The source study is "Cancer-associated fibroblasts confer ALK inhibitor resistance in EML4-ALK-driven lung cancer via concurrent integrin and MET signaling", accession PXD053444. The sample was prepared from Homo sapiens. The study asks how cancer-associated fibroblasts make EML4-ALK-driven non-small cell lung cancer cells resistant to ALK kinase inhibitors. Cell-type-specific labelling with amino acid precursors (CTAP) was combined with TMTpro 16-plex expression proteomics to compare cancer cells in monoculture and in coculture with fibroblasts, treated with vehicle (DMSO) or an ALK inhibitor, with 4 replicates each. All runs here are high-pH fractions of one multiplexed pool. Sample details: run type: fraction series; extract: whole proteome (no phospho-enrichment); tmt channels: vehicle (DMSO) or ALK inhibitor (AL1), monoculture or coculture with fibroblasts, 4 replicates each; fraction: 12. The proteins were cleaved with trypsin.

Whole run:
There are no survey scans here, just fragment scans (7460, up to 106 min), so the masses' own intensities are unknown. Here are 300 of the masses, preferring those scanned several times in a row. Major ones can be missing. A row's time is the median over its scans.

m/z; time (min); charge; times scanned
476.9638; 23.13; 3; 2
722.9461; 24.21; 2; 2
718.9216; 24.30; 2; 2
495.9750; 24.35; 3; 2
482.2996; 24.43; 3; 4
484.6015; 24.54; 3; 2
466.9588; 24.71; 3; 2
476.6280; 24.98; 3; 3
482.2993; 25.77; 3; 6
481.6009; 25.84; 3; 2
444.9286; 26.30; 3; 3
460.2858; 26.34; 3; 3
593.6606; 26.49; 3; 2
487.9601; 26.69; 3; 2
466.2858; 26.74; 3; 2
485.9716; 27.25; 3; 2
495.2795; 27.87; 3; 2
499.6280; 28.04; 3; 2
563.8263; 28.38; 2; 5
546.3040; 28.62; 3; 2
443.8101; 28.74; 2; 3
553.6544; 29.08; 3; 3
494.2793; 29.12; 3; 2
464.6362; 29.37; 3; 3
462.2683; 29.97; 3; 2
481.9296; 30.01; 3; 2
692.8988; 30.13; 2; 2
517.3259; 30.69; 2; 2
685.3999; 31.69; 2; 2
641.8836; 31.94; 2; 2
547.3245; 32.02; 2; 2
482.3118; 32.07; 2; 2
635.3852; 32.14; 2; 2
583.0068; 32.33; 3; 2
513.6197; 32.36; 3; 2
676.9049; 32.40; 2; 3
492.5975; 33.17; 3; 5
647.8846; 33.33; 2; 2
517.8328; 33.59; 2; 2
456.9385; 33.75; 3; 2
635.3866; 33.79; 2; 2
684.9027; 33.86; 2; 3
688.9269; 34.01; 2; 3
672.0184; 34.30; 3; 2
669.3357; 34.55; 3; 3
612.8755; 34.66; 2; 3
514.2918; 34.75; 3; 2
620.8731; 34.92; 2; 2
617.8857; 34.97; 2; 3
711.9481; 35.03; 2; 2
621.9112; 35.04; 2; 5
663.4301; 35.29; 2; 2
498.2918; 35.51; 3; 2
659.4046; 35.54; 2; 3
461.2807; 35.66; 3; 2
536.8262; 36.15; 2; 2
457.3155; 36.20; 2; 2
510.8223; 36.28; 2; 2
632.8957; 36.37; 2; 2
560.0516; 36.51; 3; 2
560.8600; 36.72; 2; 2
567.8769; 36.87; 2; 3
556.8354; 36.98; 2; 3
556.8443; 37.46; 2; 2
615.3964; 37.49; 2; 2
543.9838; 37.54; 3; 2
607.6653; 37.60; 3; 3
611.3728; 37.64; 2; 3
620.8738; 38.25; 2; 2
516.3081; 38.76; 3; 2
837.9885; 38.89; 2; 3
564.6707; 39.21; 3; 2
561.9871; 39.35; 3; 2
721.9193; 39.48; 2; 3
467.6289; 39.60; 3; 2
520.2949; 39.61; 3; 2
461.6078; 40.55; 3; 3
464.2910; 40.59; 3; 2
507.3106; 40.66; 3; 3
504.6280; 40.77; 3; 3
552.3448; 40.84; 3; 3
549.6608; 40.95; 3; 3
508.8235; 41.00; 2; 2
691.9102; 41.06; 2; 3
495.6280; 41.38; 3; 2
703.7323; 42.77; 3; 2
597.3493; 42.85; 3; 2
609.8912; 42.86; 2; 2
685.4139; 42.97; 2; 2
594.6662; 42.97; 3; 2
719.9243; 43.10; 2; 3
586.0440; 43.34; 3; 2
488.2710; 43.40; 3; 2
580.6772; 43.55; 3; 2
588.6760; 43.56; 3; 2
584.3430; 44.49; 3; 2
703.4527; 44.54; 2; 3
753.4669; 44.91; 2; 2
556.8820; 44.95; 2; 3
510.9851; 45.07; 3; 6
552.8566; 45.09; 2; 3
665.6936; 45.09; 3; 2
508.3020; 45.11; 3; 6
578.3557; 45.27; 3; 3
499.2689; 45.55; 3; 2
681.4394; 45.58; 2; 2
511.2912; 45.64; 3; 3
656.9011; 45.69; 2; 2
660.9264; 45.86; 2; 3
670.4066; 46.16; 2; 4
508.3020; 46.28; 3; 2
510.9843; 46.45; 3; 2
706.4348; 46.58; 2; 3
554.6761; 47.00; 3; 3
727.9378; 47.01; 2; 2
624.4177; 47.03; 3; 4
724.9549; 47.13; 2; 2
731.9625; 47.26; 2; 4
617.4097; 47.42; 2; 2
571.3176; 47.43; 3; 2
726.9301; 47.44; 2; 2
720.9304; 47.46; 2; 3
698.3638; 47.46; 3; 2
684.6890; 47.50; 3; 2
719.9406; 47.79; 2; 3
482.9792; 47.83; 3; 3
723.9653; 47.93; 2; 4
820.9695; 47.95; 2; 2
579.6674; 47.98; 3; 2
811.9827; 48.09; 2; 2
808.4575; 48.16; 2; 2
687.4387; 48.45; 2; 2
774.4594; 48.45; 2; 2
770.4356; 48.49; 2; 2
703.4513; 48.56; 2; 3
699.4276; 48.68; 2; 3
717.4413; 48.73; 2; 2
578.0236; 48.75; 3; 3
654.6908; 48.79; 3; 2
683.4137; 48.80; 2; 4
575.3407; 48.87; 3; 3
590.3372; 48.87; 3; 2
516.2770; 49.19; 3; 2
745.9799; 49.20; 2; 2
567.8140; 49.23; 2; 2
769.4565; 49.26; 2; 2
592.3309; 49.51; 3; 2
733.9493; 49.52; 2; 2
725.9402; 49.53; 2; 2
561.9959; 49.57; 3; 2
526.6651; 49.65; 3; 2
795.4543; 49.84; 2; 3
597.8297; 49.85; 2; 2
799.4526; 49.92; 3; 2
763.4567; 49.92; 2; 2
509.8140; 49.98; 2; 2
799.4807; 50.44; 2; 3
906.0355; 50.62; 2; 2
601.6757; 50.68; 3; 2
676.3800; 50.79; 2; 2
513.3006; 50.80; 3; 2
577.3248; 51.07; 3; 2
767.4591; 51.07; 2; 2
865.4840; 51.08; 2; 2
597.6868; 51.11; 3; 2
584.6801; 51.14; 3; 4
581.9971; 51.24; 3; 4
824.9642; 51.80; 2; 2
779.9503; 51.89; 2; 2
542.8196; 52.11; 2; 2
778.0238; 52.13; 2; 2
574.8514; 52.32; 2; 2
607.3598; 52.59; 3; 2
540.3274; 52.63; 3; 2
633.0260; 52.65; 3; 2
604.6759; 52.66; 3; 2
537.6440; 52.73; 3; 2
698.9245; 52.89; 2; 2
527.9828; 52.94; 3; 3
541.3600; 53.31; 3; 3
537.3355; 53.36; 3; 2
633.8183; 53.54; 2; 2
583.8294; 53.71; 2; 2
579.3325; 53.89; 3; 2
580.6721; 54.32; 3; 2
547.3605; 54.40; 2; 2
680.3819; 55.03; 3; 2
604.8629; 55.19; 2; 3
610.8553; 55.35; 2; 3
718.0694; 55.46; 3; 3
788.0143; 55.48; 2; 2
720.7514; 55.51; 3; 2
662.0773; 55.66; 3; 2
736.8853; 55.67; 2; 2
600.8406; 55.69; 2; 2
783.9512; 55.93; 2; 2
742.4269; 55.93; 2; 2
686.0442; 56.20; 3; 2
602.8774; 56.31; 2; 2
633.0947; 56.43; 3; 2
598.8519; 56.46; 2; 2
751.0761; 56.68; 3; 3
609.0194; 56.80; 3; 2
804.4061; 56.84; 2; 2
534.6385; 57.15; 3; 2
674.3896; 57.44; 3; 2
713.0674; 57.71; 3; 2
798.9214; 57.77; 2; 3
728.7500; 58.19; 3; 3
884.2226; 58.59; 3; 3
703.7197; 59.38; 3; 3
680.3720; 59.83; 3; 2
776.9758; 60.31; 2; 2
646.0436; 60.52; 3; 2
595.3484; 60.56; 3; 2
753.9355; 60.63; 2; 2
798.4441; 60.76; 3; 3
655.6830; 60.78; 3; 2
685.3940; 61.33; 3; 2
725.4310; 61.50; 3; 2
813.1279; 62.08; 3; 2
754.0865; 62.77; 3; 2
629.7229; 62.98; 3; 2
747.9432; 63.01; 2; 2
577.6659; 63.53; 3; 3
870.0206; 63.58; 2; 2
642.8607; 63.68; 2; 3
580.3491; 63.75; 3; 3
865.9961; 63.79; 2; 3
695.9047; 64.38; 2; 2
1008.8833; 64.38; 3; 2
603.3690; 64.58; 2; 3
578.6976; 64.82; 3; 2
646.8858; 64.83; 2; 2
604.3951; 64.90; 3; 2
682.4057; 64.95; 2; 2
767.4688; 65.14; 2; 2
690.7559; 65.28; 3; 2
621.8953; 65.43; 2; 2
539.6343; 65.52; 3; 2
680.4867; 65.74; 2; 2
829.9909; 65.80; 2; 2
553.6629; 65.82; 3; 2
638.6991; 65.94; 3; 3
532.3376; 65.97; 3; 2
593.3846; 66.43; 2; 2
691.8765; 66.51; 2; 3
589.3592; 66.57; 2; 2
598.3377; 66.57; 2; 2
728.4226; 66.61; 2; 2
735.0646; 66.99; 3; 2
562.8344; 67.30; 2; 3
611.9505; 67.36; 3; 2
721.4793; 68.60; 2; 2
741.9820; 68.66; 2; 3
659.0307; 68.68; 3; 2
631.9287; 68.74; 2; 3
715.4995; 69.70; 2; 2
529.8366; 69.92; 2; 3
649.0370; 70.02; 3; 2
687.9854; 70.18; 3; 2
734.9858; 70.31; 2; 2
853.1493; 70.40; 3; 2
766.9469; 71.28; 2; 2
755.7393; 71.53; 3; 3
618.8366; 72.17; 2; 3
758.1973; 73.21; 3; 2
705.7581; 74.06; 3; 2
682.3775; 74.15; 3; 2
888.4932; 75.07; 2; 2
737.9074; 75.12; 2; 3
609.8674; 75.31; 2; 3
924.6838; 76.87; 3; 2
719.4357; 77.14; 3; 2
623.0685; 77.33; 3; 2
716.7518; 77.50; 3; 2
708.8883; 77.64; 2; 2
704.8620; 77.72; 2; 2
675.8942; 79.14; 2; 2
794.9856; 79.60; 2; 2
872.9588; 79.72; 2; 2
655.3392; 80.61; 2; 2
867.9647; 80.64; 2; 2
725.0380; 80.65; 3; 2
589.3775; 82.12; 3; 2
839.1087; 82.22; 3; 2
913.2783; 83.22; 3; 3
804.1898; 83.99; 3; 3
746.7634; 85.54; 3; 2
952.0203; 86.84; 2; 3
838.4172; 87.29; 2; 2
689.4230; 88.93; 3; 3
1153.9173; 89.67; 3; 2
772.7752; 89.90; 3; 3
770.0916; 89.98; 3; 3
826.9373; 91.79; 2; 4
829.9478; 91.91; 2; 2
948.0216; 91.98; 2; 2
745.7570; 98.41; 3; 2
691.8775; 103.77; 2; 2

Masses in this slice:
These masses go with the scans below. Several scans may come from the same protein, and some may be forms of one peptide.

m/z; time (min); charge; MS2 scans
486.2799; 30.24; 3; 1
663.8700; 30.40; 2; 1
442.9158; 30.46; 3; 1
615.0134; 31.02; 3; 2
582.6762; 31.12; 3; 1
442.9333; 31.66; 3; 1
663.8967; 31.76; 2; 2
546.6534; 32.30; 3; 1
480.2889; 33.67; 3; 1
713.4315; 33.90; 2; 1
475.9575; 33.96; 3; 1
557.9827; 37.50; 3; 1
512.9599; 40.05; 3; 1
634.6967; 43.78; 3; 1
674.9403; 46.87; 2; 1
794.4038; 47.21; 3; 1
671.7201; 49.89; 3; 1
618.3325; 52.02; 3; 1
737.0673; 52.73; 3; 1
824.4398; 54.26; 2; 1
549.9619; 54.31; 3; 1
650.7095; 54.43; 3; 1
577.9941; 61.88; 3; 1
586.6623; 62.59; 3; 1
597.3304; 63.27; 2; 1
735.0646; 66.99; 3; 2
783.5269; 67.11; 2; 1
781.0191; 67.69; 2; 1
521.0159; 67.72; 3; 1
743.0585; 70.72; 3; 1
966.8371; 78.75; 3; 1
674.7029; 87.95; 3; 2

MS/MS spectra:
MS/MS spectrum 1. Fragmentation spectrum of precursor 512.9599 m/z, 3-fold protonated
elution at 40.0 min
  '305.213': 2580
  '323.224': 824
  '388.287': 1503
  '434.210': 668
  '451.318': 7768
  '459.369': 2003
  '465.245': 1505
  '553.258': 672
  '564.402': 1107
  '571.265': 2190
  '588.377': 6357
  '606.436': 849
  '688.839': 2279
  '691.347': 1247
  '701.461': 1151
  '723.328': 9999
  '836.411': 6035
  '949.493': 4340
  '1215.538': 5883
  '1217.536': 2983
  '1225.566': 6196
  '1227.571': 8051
Possible sequences:
  [TMTpro]-C[Carbamidomethyl]EEILHK[TMTpro] (prob. 98%)
Protein: Tyrosine-protein kinase BAZ1B (BAZ1B, Q9UIG0)
Assigned peaks:
- tag ion, 305.213
- y1, 451.318
- b1, 465.245
- y2, 588.377
- y3, 701.461
- b3, 723.328
- b4, 836.411
- b5, 949.493

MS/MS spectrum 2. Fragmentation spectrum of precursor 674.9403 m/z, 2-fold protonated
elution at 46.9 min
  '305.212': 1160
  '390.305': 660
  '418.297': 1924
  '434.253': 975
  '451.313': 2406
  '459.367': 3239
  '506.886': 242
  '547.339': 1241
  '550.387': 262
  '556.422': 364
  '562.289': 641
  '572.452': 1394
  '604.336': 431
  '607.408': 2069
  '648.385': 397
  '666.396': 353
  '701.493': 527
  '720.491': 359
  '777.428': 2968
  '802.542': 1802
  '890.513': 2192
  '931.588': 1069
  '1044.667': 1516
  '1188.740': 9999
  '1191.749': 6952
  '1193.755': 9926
Possible sequences: unknown

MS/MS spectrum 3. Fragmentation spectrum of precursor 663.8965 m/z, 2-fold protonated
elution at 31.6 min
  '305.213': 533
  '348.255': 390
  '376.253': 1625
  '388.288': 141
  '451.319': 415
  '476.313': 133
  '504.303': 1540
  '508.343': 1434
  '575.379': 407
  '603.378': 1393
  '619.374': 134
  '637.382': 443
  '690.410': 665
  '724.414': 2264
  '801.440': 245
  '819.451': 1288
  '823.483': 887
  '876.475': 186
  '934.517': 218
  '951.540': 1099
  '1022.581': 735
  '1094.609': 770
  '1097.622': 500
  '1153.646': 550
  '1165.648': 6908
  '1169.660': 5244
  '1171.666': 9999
Possible sequences:
  [TMTpro]-AQVSEGK[TMTpro] (prob. 99%)
Protein: Peptidyl-prolyl cis-trans isomerase FKBP10 (FKBP10, Q96AY3)
Assigned peaks:
- tag ion, 305.213
- a1, 348.255
- b1, 376.253
- y1, 451.319
- a2, 476.313
- y2, 508.343
- a3, 575.379
- b3, 603.378
- y3-H2O, 619.374
- y3, 637.382
- b4, 690.410
- y4, 724.414
- b5-H2O, 801.440
- b5, 819.451
- y5, 823.483
- b6, 876.475
- y6-NH3, 934.517
- y6, 951.540

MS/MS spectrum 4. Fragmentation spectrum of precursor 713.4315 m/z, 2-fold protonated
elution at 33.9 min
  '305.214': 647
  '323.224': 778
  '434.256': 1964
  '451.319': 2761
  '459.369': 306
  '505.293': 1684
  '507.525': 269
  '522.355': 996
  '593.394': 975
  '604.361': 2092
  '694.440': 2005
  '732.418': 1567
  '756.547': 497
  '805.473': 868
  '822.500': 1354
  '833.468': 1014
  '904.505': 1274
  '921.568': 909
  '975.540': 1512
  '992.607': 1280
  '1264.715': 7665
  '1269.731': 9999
Possible sequences:
  [TMTpro]-EAVQTAAK[TMTpro] (prob. 99%)
Protein: Aspartyl aminopeptidase (DNPEP, Q9ULA0)
Assigned peaks:
- tag ion, 305.214
- b1, 434.256
- y1, 451.319
- b2, 505.293
- y2, 522.355
- y3, 593.394
- b3, 604.361
- y4, 694.440
- b4, 732.418
- y5-NH3, 805.473
- y5, 822.500
- b5, 833.468
- b6, 904.505
- y6, 921.568
- b7, 975.540
- y7, 992.607

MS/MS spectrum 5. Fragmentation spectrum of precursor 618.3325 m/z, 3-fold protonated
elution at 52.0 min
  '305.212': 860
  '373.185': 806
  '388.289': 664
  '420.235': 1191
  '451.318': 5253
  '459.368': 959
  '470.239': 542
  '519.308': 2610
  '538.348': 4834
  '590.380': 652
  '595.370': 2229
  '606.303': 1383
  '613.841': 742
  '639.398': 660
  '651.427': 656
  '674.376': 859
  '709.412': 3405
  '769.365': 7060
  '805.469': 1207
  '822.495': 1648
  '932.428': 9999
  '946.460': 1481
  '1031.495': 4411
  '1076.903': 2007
Possible sequences:
  [TMTpro]-EGDYYVLNGSK[TMTpro] (prob. 90%)
Protein: Short/branched chain specific acyl-CoA dehydrogenase, mitochondrial (ACADSB, P45954)
Assigned peaks:
- tag ion, 305.212
- y1, 451.318
- y2, 538.348
- y3, 595.370
- b3, 606.303
- y4, 709.412
- b4, 769.365
- y5-NH3, 805.469
- y5, 822.495
- b5, 932.428
- b6, 1031.495

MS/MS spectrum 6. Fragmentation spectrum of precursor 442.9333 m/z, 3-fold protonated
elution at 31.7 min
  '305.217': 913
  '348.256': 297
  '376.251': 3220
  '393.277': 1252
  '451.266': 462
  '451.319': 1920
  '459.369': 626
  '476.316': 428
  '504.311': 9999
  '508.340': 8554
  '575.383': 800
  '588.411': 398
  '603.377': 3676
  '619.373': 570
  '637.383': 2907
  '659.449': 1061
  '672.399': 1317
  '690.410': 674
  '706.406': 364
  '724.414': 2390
The same neutral mass as scan 3, at another charge and at about the same time. The peaks in common include scan 3's b1, b3, b4, y1, y2, y3 and y4.
Possible sequences:
  [TMTpro]-AQVSEGK[TMTpro] (prob. 99%)
Protein: Peptidyl-prolyl cis-trans isomerase FKBP10 (FKBP10, Q96AY3)
Assigned peaks:
- a1, 348.256
- b1, 376.251
- y1, 451.319
- a2, 476.316
- b2, 504.311
- y2, 508.340
- a3, 575.383
- b3, 603.377
- y3-H2O, 619.373
- y3, 637.383
- b4-H2O, 672.399
- b4, 690.410
- y4-H2O, 706.406
- y4, 724.414

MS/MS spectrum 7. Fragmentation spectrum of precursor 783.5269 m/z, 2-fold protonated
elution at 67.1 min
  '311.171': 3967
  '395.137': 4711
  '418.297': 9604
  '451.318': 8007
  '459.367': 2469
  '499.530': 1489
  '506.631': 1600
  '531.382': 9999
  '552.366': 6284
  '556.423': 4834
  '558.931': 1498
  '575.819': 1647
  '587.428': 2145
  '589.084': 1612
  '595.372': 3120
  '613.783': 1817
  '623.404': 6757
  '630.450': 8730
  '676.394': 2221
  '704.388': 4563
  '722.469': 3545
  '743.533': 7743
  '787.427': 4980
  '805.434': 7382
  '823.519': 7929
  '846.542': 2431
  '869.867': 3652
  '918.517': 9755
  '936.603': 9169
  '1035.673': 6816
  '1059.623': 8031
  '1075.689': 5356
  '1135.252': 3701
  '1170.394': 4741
Possible sequences:
  [TMTpro]-LLVITVATK[TMTpro] (prob. 85%)
  [TMTpro]-LLVLTVATK[TMTpro] (prob. 15%)
I/L variants: identical fragment masses.
Protein: Procollagen-lysine,2-oxoglutarate 5-dioxygenase 2 (PLOD2, O00469) (or a close relative)
Assigned peaks for the leading candidate:
- b1, 418.297
- y1, 451.318
- b2, 531.382
- y2, 552.366
- y3, 623.404
- b3, 630.450
- y4, 722.469
- b4, 743.533
- y5, 823.519
- y6, 936.603
- y7, 1035.673

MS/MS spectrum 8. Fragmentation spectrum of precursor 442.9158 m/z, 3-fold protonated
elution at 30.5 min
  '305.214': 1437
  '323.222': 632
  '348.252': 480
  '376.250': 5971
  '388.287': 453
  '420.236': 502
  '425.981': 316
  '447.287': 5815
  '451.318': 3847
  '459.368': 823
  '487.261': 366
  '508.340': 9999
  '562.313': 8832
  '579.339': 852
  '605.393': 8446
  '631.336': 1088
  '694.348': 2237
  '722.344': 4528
Possible sequences:
  [TMTpro]-AADC[Carbamidomethyl]PGK[TMTpro] (prob. 99%)
Protein: Protein transport protein Sec24D (SEC24D, O94855)
Assigned peaks:
- tag ion, 305.214
- a1, 348.252
- b1, 376.250
- b2, 447.287
- y1, 451.318
- y2, 508.340
- b3, 562.313
- y3, 605.393
- a4, 694.348
- b4, 722.344

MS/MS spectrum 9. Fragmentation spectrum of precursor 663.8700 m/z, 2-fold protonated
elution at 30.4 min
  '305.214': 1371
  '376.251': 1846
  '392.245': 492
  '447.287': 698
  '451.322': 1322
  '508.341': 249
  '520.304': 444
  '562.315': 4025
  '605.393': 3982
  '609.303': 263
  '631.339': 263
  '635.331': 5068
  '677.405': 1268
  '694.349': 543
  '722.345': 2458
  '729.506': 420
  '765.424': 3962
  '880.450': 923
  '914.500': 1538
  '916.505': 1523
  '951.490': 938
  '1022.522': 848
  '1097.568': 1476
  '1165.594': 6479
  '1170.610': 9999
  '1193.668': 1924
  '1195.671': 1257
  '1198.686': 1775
Same neutral mass as scan 8, at another charge and at about the same time. The peaks in common include that scan's b1, b2, b3, b4, y1, y2 and y3.
Possible sequences:
  [TMTpro]-AADC[Carbamidomethyl]PGK[TMTpro] (prob. 99%)
Protein: Protein transport protein Sec24D (SEC24D, O94855)
Assigned peaks:
- tag ion, 305.214
- b1, 376.251
- b2, 447.287
- y1, 451.322
- y2, 508.341
- b3, 562.315
- y3, 605.393
- a4, 694.349
- b4, 722.345
- y4, 765.424
- y5, 880.450
- y6, 951.490

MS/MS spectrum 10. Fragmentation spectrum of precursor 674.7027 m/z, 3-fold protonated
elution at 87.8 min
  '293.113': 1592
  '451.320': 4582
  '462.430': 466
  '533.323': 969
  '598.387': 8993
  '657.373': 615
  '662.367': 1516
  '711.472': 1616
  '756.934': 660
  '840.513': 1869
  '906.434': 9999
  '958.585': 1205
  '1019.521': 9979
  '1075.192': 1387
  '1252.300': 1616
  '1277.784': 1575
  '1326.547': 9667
Possible sequences:
  [TMTpro]-DLEEDLYELFK[TMTpro] (prob. 99%)
Protein: Phosphatidylinositol 4-kinase type 2-alpha (PI4K2A, Q9BTU6)
Assigned peaks:
- internal YE, 293.113
- y1, 451.320
- b2, 533.323
- y2, 598.387
- b3, 662.367
- y3, 711.472
- y4, 840.513
- b5, 906.434
- b6, 1019.521

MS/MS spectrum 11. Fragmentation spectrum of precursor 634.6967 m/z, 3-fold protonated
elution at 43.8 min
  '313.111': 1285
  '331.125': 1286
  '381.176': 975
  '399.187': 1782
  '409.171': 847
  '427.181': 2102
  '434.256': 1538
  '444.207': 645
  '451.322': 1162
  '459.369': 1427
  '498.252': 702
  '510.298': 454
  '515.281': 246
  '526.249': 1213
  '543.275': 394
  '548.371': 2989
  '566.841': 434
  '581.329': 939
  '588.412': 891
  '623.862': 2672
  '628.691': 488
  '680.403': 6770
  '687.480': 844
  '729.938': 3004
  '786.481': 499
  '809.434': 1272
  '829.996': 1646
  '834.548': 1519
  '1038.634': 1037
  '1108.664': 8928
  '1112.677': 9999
Possible sequences:
  QDSLVINLNRSNPK[TMTpro] (prob. 99%)
Protein: FACT complex subunit SPT16 (SUPT16H, Q9Y5B9)
Assigned peaks:
- b3-H2O, 313.111
- b3, 331.125
- b4-NH3, 427.181
- b4, 444.207
- y1, 451.322
- y6(2+), 510.298
- a5, 515.281
- b5-NH3, 526.249
- b5, 543.275
- y2, 548.371
- y7(2+), 566.841
- y8(2+), 623.862
- prec-H2O(3+), 628.691
- y9(2+), 680.403
- y10(2+), 729.938
- y11(2+), 786.481
- y12(2+), 829.996

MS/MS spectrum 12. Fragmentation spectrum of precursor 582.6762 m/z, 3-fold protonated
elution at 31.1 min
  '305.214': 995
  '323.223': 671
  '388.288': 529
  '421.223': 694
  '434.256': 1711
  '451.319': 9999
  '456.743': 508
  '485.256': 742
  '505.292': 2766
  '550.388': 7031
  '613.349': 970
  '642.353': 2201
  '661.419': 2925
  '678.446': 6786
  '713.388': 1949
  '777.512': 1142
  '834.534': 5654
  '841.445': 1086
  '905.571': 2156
Possible sequences:
  [TMTpro]-EAHAQAGVQVK[TMTpro] (prob. 99%)
Protein: Histone deacetylase 4 (HDAC4, P56524)
Assigned peaks:
- tag ion, 305.214
- b5(2+), 421.223
- b1, 434.256
- y1, 451.319
- b6(2+), 456.743
- b7(2+), 485.256
- b2, 505.292
- y2, 550.388
- b3, 642.353
- y3-NH3, 661.419
- y3, 678.446
- b4, 713.388
- y4, 777.512
- y5, 834.534
- b5, 841.445
- y6, 905.571

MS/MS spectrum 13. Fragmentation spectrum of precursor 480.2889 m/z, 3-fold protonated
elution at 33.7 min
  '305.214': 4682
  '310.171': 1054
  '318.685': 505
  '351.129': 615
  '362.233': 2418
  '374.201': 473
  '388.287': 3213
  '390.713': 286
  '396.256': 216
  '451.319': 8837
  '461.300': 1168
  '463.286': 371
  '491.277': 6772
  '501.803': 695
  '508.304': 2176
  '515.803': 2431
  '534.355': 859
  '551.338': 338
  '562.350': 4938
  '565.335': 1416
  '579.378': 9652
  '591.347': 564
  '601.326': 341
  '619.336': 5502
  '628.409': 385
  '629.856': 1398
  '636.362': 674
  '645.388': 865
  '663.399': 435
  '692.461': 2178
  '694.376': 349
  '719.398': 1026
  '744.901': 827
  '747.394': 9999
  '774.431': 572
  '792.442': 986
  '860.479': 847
Possible sequences:
  [TMTpro]-GEQQIQK[TMTpro] (prob. 99%)
Protein: FACT complex subunit SPT16 (SUPT16H, Q9Y5B9)
Assigned peaks:
- tag ion, 305.214
- b1, 362.233
- y1, 451.319
- a2, 463.286
- b2, 491.277
- y2-NH3, 562.350
- y2, 579.378
- a3, 591.347
- b3-H2O, 601.326
- b3, 619.336
- y3, 692.461
- a4, 719.398
- b4, 747.394
- b5, 860.479

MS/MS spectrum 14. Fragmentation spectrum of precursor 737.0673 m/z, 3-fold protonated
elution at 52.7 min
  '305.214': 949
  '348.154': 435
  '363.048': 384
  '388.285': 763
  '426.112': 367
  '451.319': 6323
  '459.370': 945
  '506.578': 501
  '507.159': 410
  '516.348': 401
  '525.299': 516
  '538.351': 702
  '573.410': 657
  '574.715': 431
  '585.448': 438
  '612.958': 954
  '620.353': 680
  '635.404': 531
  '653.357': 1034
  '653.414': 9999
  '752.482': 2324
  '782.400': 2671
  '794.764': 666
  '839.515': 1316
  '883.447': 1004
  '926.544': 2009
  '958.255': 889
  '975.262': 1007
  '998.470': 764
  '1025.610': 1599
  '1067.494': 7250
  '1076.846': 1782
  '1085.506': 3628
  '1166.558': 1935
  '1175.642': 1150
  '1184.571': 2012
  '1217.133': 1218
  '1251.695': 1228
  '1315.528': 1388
Possible sequences:
  [TMTpro]-GYQETDSVVSSVTTK[TMTpro] (prob. 99%)
Protein: P2X purinoceptor 4 (P2RX4, Q99571)
Assigned peaks:
- tag ion, 305.214
- y1, 451.319
- b2, 525.299
- y3-H2O, 635.404
- b3, 653.357
- y3, 653.414
- y4, 752.482
- b4, 782.400
- y5, 839.515
- b5, 883.447
- y6, 926.544
- b6, 998.470
- y7, 1025.610
- b7-H2O, 1067.494
- b7, 1085.506
- b8-H2O, 1166.558
- b8, 1184.571

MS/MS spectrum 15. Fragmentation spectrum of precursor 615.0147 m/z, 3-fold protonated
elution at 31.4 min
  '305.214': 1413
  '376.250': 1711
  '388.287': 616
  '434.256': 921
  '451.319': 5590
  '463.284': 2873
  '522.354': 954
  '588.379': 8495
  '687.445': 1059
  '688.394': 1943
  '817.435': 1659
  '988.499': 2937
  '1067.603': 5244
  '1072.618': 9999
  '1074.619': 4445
Possible sequences:
  [TMTpro]-ASPQENGPAVHK[TMTpro] (prob. 99%)
Protein: Protein PRRC2B (PRRC2B, Q5JSZ5)
Assigned peaks:
- tag ion, 305.214
- b1, 376.250
- y1, 451.319
- b2, 463.284
- y2, 588.379
- y3, 687.445
- b4, 688.394
- b5, 817.435
- b7, 988.499

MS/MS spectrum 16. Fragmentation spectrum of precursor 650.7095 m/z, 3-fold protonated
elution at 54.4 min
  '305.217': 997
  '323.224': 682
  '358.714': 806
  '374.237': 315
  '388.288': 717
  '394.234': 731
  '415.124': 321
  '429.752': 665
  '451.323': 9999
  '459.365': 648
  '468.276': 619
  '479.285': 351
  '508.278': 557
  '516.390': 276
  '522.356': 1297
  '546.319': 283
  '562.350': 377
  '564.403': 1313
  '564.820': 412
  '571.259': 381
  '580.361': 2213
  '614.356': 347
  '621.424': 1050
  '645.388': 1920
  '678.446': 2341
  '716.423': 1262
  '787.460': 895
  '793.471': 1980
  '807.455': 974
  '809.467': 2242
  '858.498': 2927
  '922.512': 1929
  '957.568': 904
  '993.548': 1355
Possible sequences:
  [TMTpro]-SPGVAAAVAEDGGLK[TMTpro] (prob. 99%)
Protein: DCN1-like protein 5 (DCUN1D5, Q9BTE7)
Assigned peaks:
- y1, 451.323
- b3, 546.319
- y2, 564.403
- y3, 621.424
- b4, 645.388
- y4, 678.446
- b5, 716.423
- b6, 787.460
- y5, 793.471
- b7, 858.498
- y6, 922.512
- b8, 957.568
- y7, 993.548

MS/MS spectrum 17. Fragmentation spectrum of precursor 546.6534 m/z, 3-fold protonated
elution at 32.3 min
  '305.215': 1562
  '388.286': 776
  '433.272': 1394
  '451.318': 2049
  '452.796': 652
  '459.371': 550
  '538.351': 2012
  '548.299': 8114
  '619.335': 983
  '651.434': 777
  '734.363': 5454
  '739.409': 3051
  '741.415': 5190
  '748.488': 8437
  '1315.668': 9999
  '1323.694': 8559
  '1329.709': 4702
Possible sequences:
  [TMTpro]-QDADRPLSK[TMTpro] (prob. 99%)
Protein: Centrosomal protein of 170 kDa (CEP170, Q5SW79)
Assigned peaks:
- tag ion, 305.215
- b1, 433.272
- y1, 451.318
- y5(2+), 452.796
- y2, 538.351
- b2, 548.299
- b3, 619.335
- y3, 651.434
- b4, 734.363
- y4, 748.488

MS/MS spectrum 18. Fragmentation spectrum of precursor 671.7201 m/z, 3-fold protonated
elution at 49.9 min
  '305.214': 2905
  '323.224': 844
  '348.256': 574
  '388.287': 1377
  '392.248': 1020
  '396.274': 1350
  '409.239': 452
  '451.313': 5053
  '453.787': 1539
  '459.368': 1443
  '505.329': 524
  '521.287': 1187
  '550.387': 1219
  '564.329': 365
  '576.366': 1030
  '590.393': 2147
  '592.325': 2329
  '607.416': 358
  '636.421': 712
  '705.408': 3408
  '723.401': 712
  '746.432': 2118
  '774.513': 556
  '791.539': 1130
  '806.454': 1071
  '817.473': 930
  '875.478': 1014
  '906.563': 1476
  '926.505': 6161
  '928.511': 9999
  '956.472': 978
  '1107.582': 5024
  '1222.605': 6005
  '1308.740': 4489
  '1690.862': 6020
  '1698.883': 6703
Possible sequences:
  [TMTpro]-SEAITSVDDAIRK[TMTpro] (prob. 99%)
Protein: Epidermal growth factor receptor kinase substrate 8-like protein 2 (EPS8L2, Q9H6S3)
Assigned peaks:
- tag ion, 305.214
- b1, 392.248
- y4(2+), 396.274
- y1, 451.313
- y5(2+), 453.787
- b2, 521.287
- a3, 564.329
- y2-NH3, 590.393
- b3, 592.325
- y2, 607.416
- b4, 705.408
- y4-NH3, 774.513
- y4, 791.539
- b5, 806.454
- b6-H2O, 875.478
- y5, 906.563
- b8, 1107.582
- b9, 1222.605
- y9, 1308.740

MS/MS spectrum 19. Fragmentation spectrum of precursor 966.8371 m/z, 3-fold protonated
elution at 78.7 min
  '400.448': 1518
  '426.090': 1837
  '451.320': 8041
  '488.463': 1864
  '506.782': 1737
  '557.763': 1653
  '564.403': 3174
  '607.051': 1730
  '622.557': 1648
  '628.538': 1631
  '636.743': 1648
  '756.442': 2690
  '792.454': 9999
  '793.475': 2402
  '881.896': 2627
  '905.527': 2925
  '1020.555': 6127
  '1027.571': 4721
Possible sequences:
  [TMTpro]-SEGTLIDLSEGFSETSFNDIK[TMTpro] with an M+1 precursor (prob. 90%)
Protein: SH3 domain-binding protein 4 (SH3BP4, Q9P0V3)
Assigned peaks:
- y1, 451.320
- y2, 564.403
- y4, 793.475
- b6, 905.527
- b7, 1020.555
- y6, 1027.571

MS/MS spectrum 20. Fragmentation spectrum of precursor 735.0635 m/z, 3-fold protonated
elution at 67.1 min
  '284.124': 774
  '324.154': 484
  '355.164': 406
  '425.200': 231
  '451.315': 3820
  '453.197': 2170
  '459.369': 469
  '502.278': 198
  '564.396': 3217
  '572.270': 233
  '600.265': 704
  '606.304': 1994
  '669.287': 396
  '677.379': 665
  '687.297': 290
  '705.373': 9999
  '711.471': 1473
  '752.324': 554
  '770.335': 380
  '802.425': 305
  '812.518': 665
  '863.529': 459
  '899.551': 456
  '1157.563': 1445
Possible sequences:
  [TMTpro]-DGEVPPEEFSTFIK[TMTpro] (prob. 99%)
Protein: Peptidyl-prolyl cis-trans isomerase FKBP10 (FKBP10, Q96AY3)
Assigned peaks:
- internal PPE, 324.154
- y1, 451.315
- internal PPEE, 453.197
- internal PPEEF, 600.265
- b3, 606.304
- a4, 677.379
- internal PPEEFS, 687.297
- b4, 705.373
- y3, 711.471
- b5, 802.425
- y4, 812.518
- y5, 899.551
- b8, 1157.563

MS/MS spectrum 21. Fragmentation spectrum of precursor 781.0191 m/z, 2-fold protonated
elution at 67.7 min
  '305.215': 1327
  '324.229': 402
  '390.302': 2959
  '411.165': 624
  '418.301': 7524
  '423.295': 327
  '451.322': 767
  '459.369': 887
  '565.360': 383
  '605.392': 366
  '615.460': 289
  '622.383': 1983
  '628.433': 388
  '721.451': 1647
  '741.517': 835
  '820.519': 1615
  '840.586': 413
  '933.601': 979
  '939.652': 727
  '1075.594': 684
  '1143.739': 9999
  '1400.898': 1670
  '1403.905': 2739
Possible sequences:
  [TMTpro]-IPLLVVGNK[TMTpro] (prob. 99%)
Protein: Ras-related protein Ral-B (RALB, P11234)
Assigned peaks:
- tag ion, 305.215
- internal PLL, 324.229
- a1, 390.302
- b1, 418.301
- internal PLLV, 423.295
- y1, 451.322
- y2, 565.360
- y3, 622.383
- b3, 628.433
- y4, 721.451
- b4, 741.517
- y5, 820.519
- b5, 840.586
- y6, 933.601
- b6, 939.652
- y8, 1143.739

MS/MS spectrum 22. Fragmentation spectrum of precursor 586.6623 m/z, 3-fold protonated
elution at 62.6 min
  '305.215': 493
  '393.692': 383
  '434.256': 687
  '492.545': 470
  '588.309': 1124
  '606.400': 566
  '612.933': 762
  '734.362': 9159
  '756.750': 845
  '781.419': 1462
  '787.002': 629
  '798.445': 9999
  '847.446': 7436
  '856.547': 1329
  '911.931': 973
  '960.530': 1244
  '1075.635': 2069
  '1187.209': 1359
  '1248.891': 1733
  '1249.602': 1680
Possible sequences:
  [TMTpro]-ENGELLPILRGEN (prob. 90%)
Protein: Glutaredoxin-3 (GLRX3, O76003)
Assigned peaks:
- tag ion, 305.215
- b1, 434.256
- y5, 588.309
- b4, 734.362
- y7-NH3, 781.419
- y7, 798.445
- b5, 847.446
- b6, 960.530

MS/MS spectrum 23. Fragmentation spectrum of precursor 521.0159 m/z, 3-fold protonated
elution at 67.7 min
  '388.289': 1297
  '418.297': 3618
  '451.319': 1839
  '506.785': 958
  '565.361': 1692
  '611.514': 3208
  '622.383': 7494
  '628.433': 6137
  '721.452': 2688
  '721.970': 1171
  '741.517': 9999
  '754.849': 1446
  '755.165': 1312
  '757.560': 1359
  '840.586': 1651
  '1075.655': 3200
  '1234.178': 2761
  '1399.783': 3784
The same neutral mass as scan 21, at another charge and at about the same time. Recurring here: that scan's b1, b3, b4, b5, y1, y2, y3 and y4.
Possible sequences:
  [TMTpro]-IPLLVVGNK[TMTpro] (prob. 99%)
Protein: Ras-related protein Ral-B (RALB, P11234)
Assigned peaks:
- b1, 418.297
- y1, 451.319
- y2, 565.361
- y3, 622.383
- b3, 628.433
- y4, 721.452
- b4, 741.517
- b5, 840.586

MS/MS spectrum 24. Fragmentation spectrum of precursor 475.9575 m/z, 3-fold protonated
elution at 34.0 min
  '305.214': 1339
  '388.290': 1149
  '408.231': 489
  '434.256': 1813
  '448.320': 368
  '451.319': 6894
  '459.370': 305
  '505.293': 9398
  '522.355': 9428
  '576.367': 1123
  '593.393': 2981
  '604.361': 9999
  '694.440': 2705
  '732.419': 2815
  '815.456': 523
The same neutral mass as scan 4, at another charge and at about the same time. Recurring here: scan 4's b1, b2, b3, b4, y1, y2, y3 and y4.
Possible sequences:
  [TMTpro]-EAVQTAAK[TMTpro] (prob. 99%)
Protein: Aspartyl aminopeptidase (DNPEP, Q9ULA0)
Assigned peaks:
- tag ion, 305.214
- b1, 434.256
- y1, 451.319
- b2, 505.293
- y2, 522.355
- a3, 576.367
- y3, 593.393
- b3, 604.361
- y4, 694.440
- b4, 732.419
- b5-H2O, 815.456

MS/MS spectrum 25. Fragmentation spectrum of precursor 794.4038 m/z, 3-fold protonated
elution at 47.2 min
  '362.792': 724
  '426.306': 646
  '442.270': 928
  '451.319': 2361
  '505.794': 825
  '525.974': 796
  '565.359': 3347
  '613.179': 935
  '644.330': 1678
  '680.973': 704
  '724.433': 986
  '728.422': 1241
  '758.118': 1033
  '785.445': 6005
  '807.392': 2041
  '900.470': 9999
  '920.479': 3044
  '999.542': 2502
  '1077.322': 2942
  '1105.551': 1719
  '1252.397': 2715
Possible sequences:
  [TMTpro]-HSDYINANYVDGYNK[TMTpro] (prob. 99%)
Protein: Receptor-type tyrosine-protein phosphatase gamma (PTPRG, P23470)
Assigned peaks:
- b1, 442.270
- y1, 451.319
- y2, 565.359
- b3, 644.330
- y3, 728.422
- y4, 785.445
- b4, 807.392
- y5, 900.470
- b5, 920.479
- y6, 999.542
- b7, 1105.551

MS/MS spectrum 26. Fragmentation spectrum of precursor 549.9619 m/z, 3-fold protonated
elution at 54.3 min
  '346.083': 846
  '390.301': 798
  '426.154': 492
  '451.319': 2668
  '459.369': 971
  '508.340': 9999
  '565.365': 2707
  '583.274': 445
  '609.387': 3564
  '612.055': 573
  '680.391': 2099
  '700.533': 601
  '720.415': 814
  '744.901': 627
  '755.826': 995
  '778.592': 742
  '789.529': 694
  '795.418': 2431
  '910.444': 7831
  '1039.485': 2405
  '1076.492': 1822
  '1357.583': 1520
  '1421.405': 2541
Possible sequences:
  [TMTpro]-LFDDDETGK[TMTpro] (prob. 99%)
Protein: Centrin-2 (CETN2, P41208) (or a close relative)
Assigned peaks:
- a1, 390.301
- y1, 451.319
- y2, 508.340
- b2, 565.365
- y3, 609.387
- b3, 680.391
- y4-H2O, 720.415
- b4, 795.418
- b5, 910.444
- b6, 1039.485

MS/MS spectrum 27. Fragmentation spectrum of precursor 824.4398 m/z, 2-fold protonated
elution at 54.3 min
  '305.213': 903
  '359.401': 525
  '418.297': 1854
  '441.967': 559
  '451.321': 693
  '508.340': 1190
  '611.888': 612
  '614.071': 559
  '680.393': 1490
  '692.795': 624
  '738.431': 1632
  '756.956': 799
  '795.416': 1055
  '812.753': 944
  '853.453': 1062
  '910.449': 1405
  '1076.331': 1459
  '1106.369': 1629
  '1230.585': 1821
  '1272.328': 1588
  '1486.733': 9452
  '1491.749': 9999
Same neutral mass as scan 26, in a different charge state and at about the same time. Recurring here: that scan's b3, b4, b5, y1 and y2.
Possible sequences:
  [TMTpro]-LFDDDETGK[TMTpro] (prob. 99%)
Protein: Centrin-2 (CETN2, P41208) (or a close relative)
Assigned peaks:
- tag ion, 305.213
- b1, 418.297
- y1, 451.321
- y2, 508.340
- b3, 680.393
- y4, 738.431
- b4, 795.416
- y5, 853.453
- b5, 910.449
- y8, 1230.585

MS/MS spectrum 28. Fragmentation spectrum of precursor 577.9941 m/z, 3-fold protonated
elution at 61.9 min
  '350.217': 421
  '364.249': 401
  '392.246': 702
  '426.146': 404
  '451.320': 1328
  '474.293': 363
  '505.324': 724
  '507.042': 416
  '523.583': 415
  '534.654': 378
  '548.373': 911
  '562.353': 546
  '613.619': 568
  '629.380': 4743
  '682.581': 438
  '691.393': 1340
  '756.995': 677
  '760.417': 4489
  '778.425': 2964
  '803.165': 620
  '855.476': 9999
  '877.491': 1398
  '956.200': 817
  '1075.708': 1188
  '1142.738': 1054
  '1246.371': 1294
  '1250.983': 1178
Possible sequences:
  [TMTpro]-SIGESVPEPRIIM (prob. 99%)
Protein: Mannose-1-phosphate guanylyltransferase catalytic subunit beta (GMPPB, Q9Y5P6)
Assigned peaks:
- a1, 364.249
- b1, 392.246
- b3, 562.353
- y5, 629.380
- b4, 691.393
- b5-H2O, 760.417
- b5, 778.425
- y7, 855.476
- b6, 877.491

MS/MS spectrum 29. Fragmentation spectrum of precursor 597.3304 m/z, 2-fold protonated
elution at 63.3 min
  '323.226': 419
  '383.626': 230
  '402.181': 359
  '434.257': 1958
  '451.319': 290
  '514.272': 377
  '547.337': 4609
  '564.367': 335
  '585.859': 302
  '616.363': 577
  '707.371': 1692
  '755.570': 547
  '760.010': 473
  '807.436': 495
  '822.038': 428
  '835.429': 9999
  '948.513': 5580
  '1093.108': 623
Possible sequences:
  [TMTpro]-EIC[Carbamidomethyl]QLLN (prob. 95%)
Protein: Protein transport protein Sec24D (SEC24D, O94855)
Assigned peaks:
- internal IC[Carbamidomethyl]Q, 402.181
- b1, 434.257
- b2, 547.337
- b3, 707.371
- a4, 807.436
- b4, 835.429
- b5, 948.513

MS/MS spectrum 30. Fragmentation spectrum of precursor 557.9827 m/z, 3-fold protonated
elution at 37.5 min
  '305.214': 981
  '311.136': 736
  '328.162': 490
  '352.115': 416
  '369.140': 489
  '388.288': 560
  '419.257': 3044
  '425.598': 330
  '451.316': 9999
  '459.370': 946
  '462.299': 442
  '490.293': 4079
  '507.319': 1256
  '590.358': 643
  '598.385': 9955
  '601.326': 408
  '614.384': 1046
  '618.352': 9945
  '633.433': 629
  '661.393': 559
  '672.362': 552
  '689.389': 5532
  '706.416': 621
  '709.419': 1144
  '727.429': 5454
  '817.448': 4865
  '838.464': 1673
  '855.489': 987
Possible sequences:
  [TMTpro]-NAQAQQEFK[TMTpro] (prob. 99%)
Protein: DnaJ homolog subfamily C member 7 (DNAJC7, Q99615)
Assigned peaks:
- tag ion, 305.214
- internal QAQ, 328.162
- b1, 419.257
- y1, 451.316
- a2, 462.299
- b2, 490.293
- a3, 590.358
- y2, 598.385
- b3-NH3, 601.326
- b3, 618.352
- a4, 661.393
- b4-NH3, 672.362
- b4, 689.389
- y3-H2O, 709.419
- y3, 727.429
- b5, 817.448
- y4-NH3, 838.464
- y4, 855.489

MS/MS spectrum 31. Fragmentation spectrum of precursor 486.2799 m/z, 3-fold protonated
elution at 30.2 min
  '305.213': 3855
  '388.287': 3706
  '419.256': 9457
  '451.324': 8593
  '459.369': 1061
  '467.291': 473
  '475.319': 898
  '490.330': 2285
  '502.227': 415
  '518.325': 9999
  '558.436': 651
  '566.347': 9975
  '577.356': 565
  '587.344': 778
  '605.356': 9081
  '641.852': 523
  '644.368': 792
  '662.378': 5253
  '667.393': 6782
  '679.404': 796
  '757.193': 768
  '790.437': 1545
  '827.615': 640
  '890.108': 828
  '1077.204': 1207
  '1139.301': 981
Possible sequences:
  [TMTpro]-NVSGQTDK[TMTpro] (prob. 99%)
Protein: Centrosomal protein of 170 kDa (CEP170, Q5SW79)
Assigned peaks:
- tag ion, 305.213
- b1, 419.256
- y1, 451.324
- a2, 490.330
- b2, 518.325
- y2, 566.347
- a3, 577.356
- b3-H2O, 587.344
- b3, 605.356
- b4-H2O, 644.368
- b4, 662.378
- y3, 667.393
- b5, 790.437

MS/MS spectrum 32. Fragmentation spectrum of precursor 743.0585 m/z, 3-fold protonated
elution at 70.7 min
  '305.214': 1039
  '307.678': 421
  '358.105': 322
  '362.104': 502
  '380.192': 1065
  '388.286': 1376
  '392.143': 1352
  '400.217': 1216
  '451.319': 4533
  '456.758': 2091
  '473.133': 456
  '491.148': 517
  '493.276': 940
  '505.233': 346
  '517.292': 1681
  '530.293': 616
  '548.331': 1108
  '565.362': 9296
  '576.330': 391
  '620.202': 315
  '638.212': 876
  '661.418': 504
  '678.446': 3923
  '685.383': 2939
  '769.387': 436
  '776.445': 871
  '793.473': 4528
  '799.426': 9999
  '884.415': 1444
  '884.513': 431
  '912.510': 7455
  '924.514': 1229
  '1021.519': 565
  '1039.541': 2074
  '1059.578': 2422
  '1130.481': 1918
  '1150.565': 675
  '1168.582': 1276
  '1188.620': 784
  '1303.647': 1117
Possible sequences:
  [TMTpro]-DPPANLFEDMDLNK[TMTpro] (prob. 99%)
Protein: Peptidyl-prolyl cis-trans isomerase FKBP10 (FKBP10, Q96AY3)
Assigned peaks:
- tag ion, 305.214
- internal DMD, 362.104
- internal PPAN, 380.192
- internal FED, 392.143
- y1, 451.319
- internal PPANL, 493.276
- b2, 517.292
- y2-NH3, 548.331
- y2, 565.362
- y3-NH3, 661.418
- y3, 678.446
- b4, 685.383
- y4-NH3, 776.445
- y4, 793.473
- b5, 799.426
- a6, 884.513
- b6, 912.510
- y5, 924.514
- y6, 1039.541
- b7, 1059.578
- y7-H2O, 1150.565
- y7, 1168.582
- b8, 1188.620
- b9, 1303.647

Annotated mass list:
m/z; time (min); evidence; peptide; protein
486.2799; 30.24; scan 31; [TMTpro]-NVSGQTDK[TMTpro]; CEP170
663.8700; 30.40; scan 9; [TMTpro]-AADC[Carbamidomethyl]PGK[TMTpro]; SEC24D
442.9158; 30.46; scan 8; [TMTpro]-AADC[Carbamidomethyl]PGK[TMTpro]; SEC24D
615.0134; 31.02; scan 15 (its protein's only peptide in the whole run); [TMTpro]-ASPQENGPAVHK[TMTpro]; PRRC2B (rests on one peptide)
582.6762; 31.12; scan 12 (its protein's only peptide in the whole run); [TMTpro]-EAHAQAGVQVK[TMTpro]; HDAC4 (rests on one peptide)
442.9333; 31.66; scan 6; [TMTpro]-AQVSEGK[TMTpro]; FKBP10
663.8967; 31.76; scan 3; [TMTpro]-AQVSEGK[TMTpro]; FKBP10
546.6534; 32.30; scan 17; [TMTpro]-QDADRPLSK[TMTpro]; CEP170
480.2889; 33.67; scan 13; [TMTpro]-GEQQIQK[TMTpro]; SUPT16H
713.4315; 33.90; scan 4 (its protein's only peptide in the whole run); [TMTpro]-EAVQTAAK[TMTpro]; DNPEP (rests on one peptide)
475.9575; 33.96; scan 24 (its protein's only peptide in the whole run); [TMTpro]-EAVQTAAK[TMTpro]; DNPEP (rests on one peptide)
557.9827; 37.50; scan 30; [TMTpro]-NAQAQQEFK[TMTpro]; DNAJC7
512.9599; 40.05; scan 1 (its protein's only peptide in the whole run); [TMTpro]-C[Carbamidomethyl]EEILHK[TMTpro]; BAZ1B (rests on one peptide)
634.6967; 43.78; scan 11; QDSLVINLNRSNPK[TMTpro]; SUPT16H
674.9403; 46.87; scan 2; unlabelled; -
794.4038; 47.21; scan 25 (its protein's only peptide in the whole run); [TMTpro]-HSDYINANYVDGYNK[TMTpro]; PTPRG (rests on one peptide)
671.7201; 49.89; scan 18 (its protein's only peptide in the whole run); [TMTpro]-SEAITSVDDAIRK[TMTpro]; EPS8L2 (rests on one peptide)
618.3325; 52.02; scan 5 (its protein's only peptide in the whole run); [TMTpro]-EGDYYVLNGSK[TMTpro]; ACADSB (rests on one peptide)
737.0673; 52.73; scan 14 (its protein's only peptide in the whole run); [TMTpro]-GYQETDSVVSSVTTK[TMTpro]; P2RX4 (rests on one peptide)
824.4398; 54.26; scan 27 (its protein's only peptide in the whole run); [TMTpro]-LFDDDETGK[TMTpro]; CETN2 (or a close relative) (rests on one peptide)
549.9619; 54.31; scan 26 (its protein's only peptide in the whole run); [TMTpro]-LFDDDETGK[TMTpro]; CETN2 (or a close relative) (rests on one peptide)
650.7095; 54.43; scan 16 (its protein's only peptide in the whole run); [TMTpro]-SPGVAAAVAEDGGLK[TMTpro]; DCUN1D5 (rests on one peptide)
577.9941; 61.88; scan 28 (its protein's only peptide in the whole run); [TMTpro]-SIGESVPEPRIIM; GMPPB (rests on one peptide)
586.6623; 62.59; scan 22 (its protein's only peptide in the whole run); [TMTpro]-ENGELLPILRGEN; GLRX3 (rests on one peptide)
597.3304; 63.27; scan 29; [TMTpro]-EIC[Carbamidomethyl]QLLN; SEC24D
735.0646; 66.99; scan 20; [TMTpro]-DGEVPPEEFSTFIK[TMTpro]; FKBP10
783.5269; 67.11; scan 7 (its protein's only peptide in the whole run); [TMTpro]-LLVITVATK[TMTpro]; PLOD2 (or a close relative) (rests on one peptide)
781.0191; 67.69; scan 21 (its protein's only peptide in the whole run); [TMTpro]-IPLLVVGNK[TMTpro]; RALB (rests on one peptide)
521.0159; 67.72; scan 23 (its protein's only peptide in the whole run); [TMTpro]-IPLLVVGNK[TMTpro]; RALB (rests on one peptide)
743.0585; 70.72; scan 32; [TMTpro]-DPPANLFEDMDLNK[TMTpro]; FKBP10
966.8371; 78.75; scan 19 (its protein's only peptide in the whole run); [TMTpro]-SEGTLIDLSEGFSETSFNDIK[TMTpro] with an M+1 precursor; SH3BP4 (rests on one peptide)
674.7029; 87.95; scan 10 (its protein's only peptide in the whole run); [TMTpro]-DLEEDLYELFK[TMTpro]; PI4K2A (rests on one peptide)

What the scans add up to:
- Scans 3, 6, 20 and 32: 3 peptides of Peptidyl-prolyl cis-trans isomerase FKBP10 (FKBP10, Q96AY3). These scans cover residues 500-534 of its 582 residues.
- Scans 8, 9 and 29: 2 peptides of Protein transport protein Sec24D (SEC24D, O94855). These scans cover residues 570-576 and 1026-1032 of its 1032 residues.
- Scans 11 and 13: 2 peptides of FACT complex subunit SPT16 (SUPT16H, Q9Y5B9). These scans cover residues 498-504 and 648-661 of its 1047 residues.
- Scans 17 and 31: 2 peptides of Centrosomal protein of 170 kDa (CEP170, Q5SW79). These scans cover residues 692-700 and 768-775 of its 1584 residues.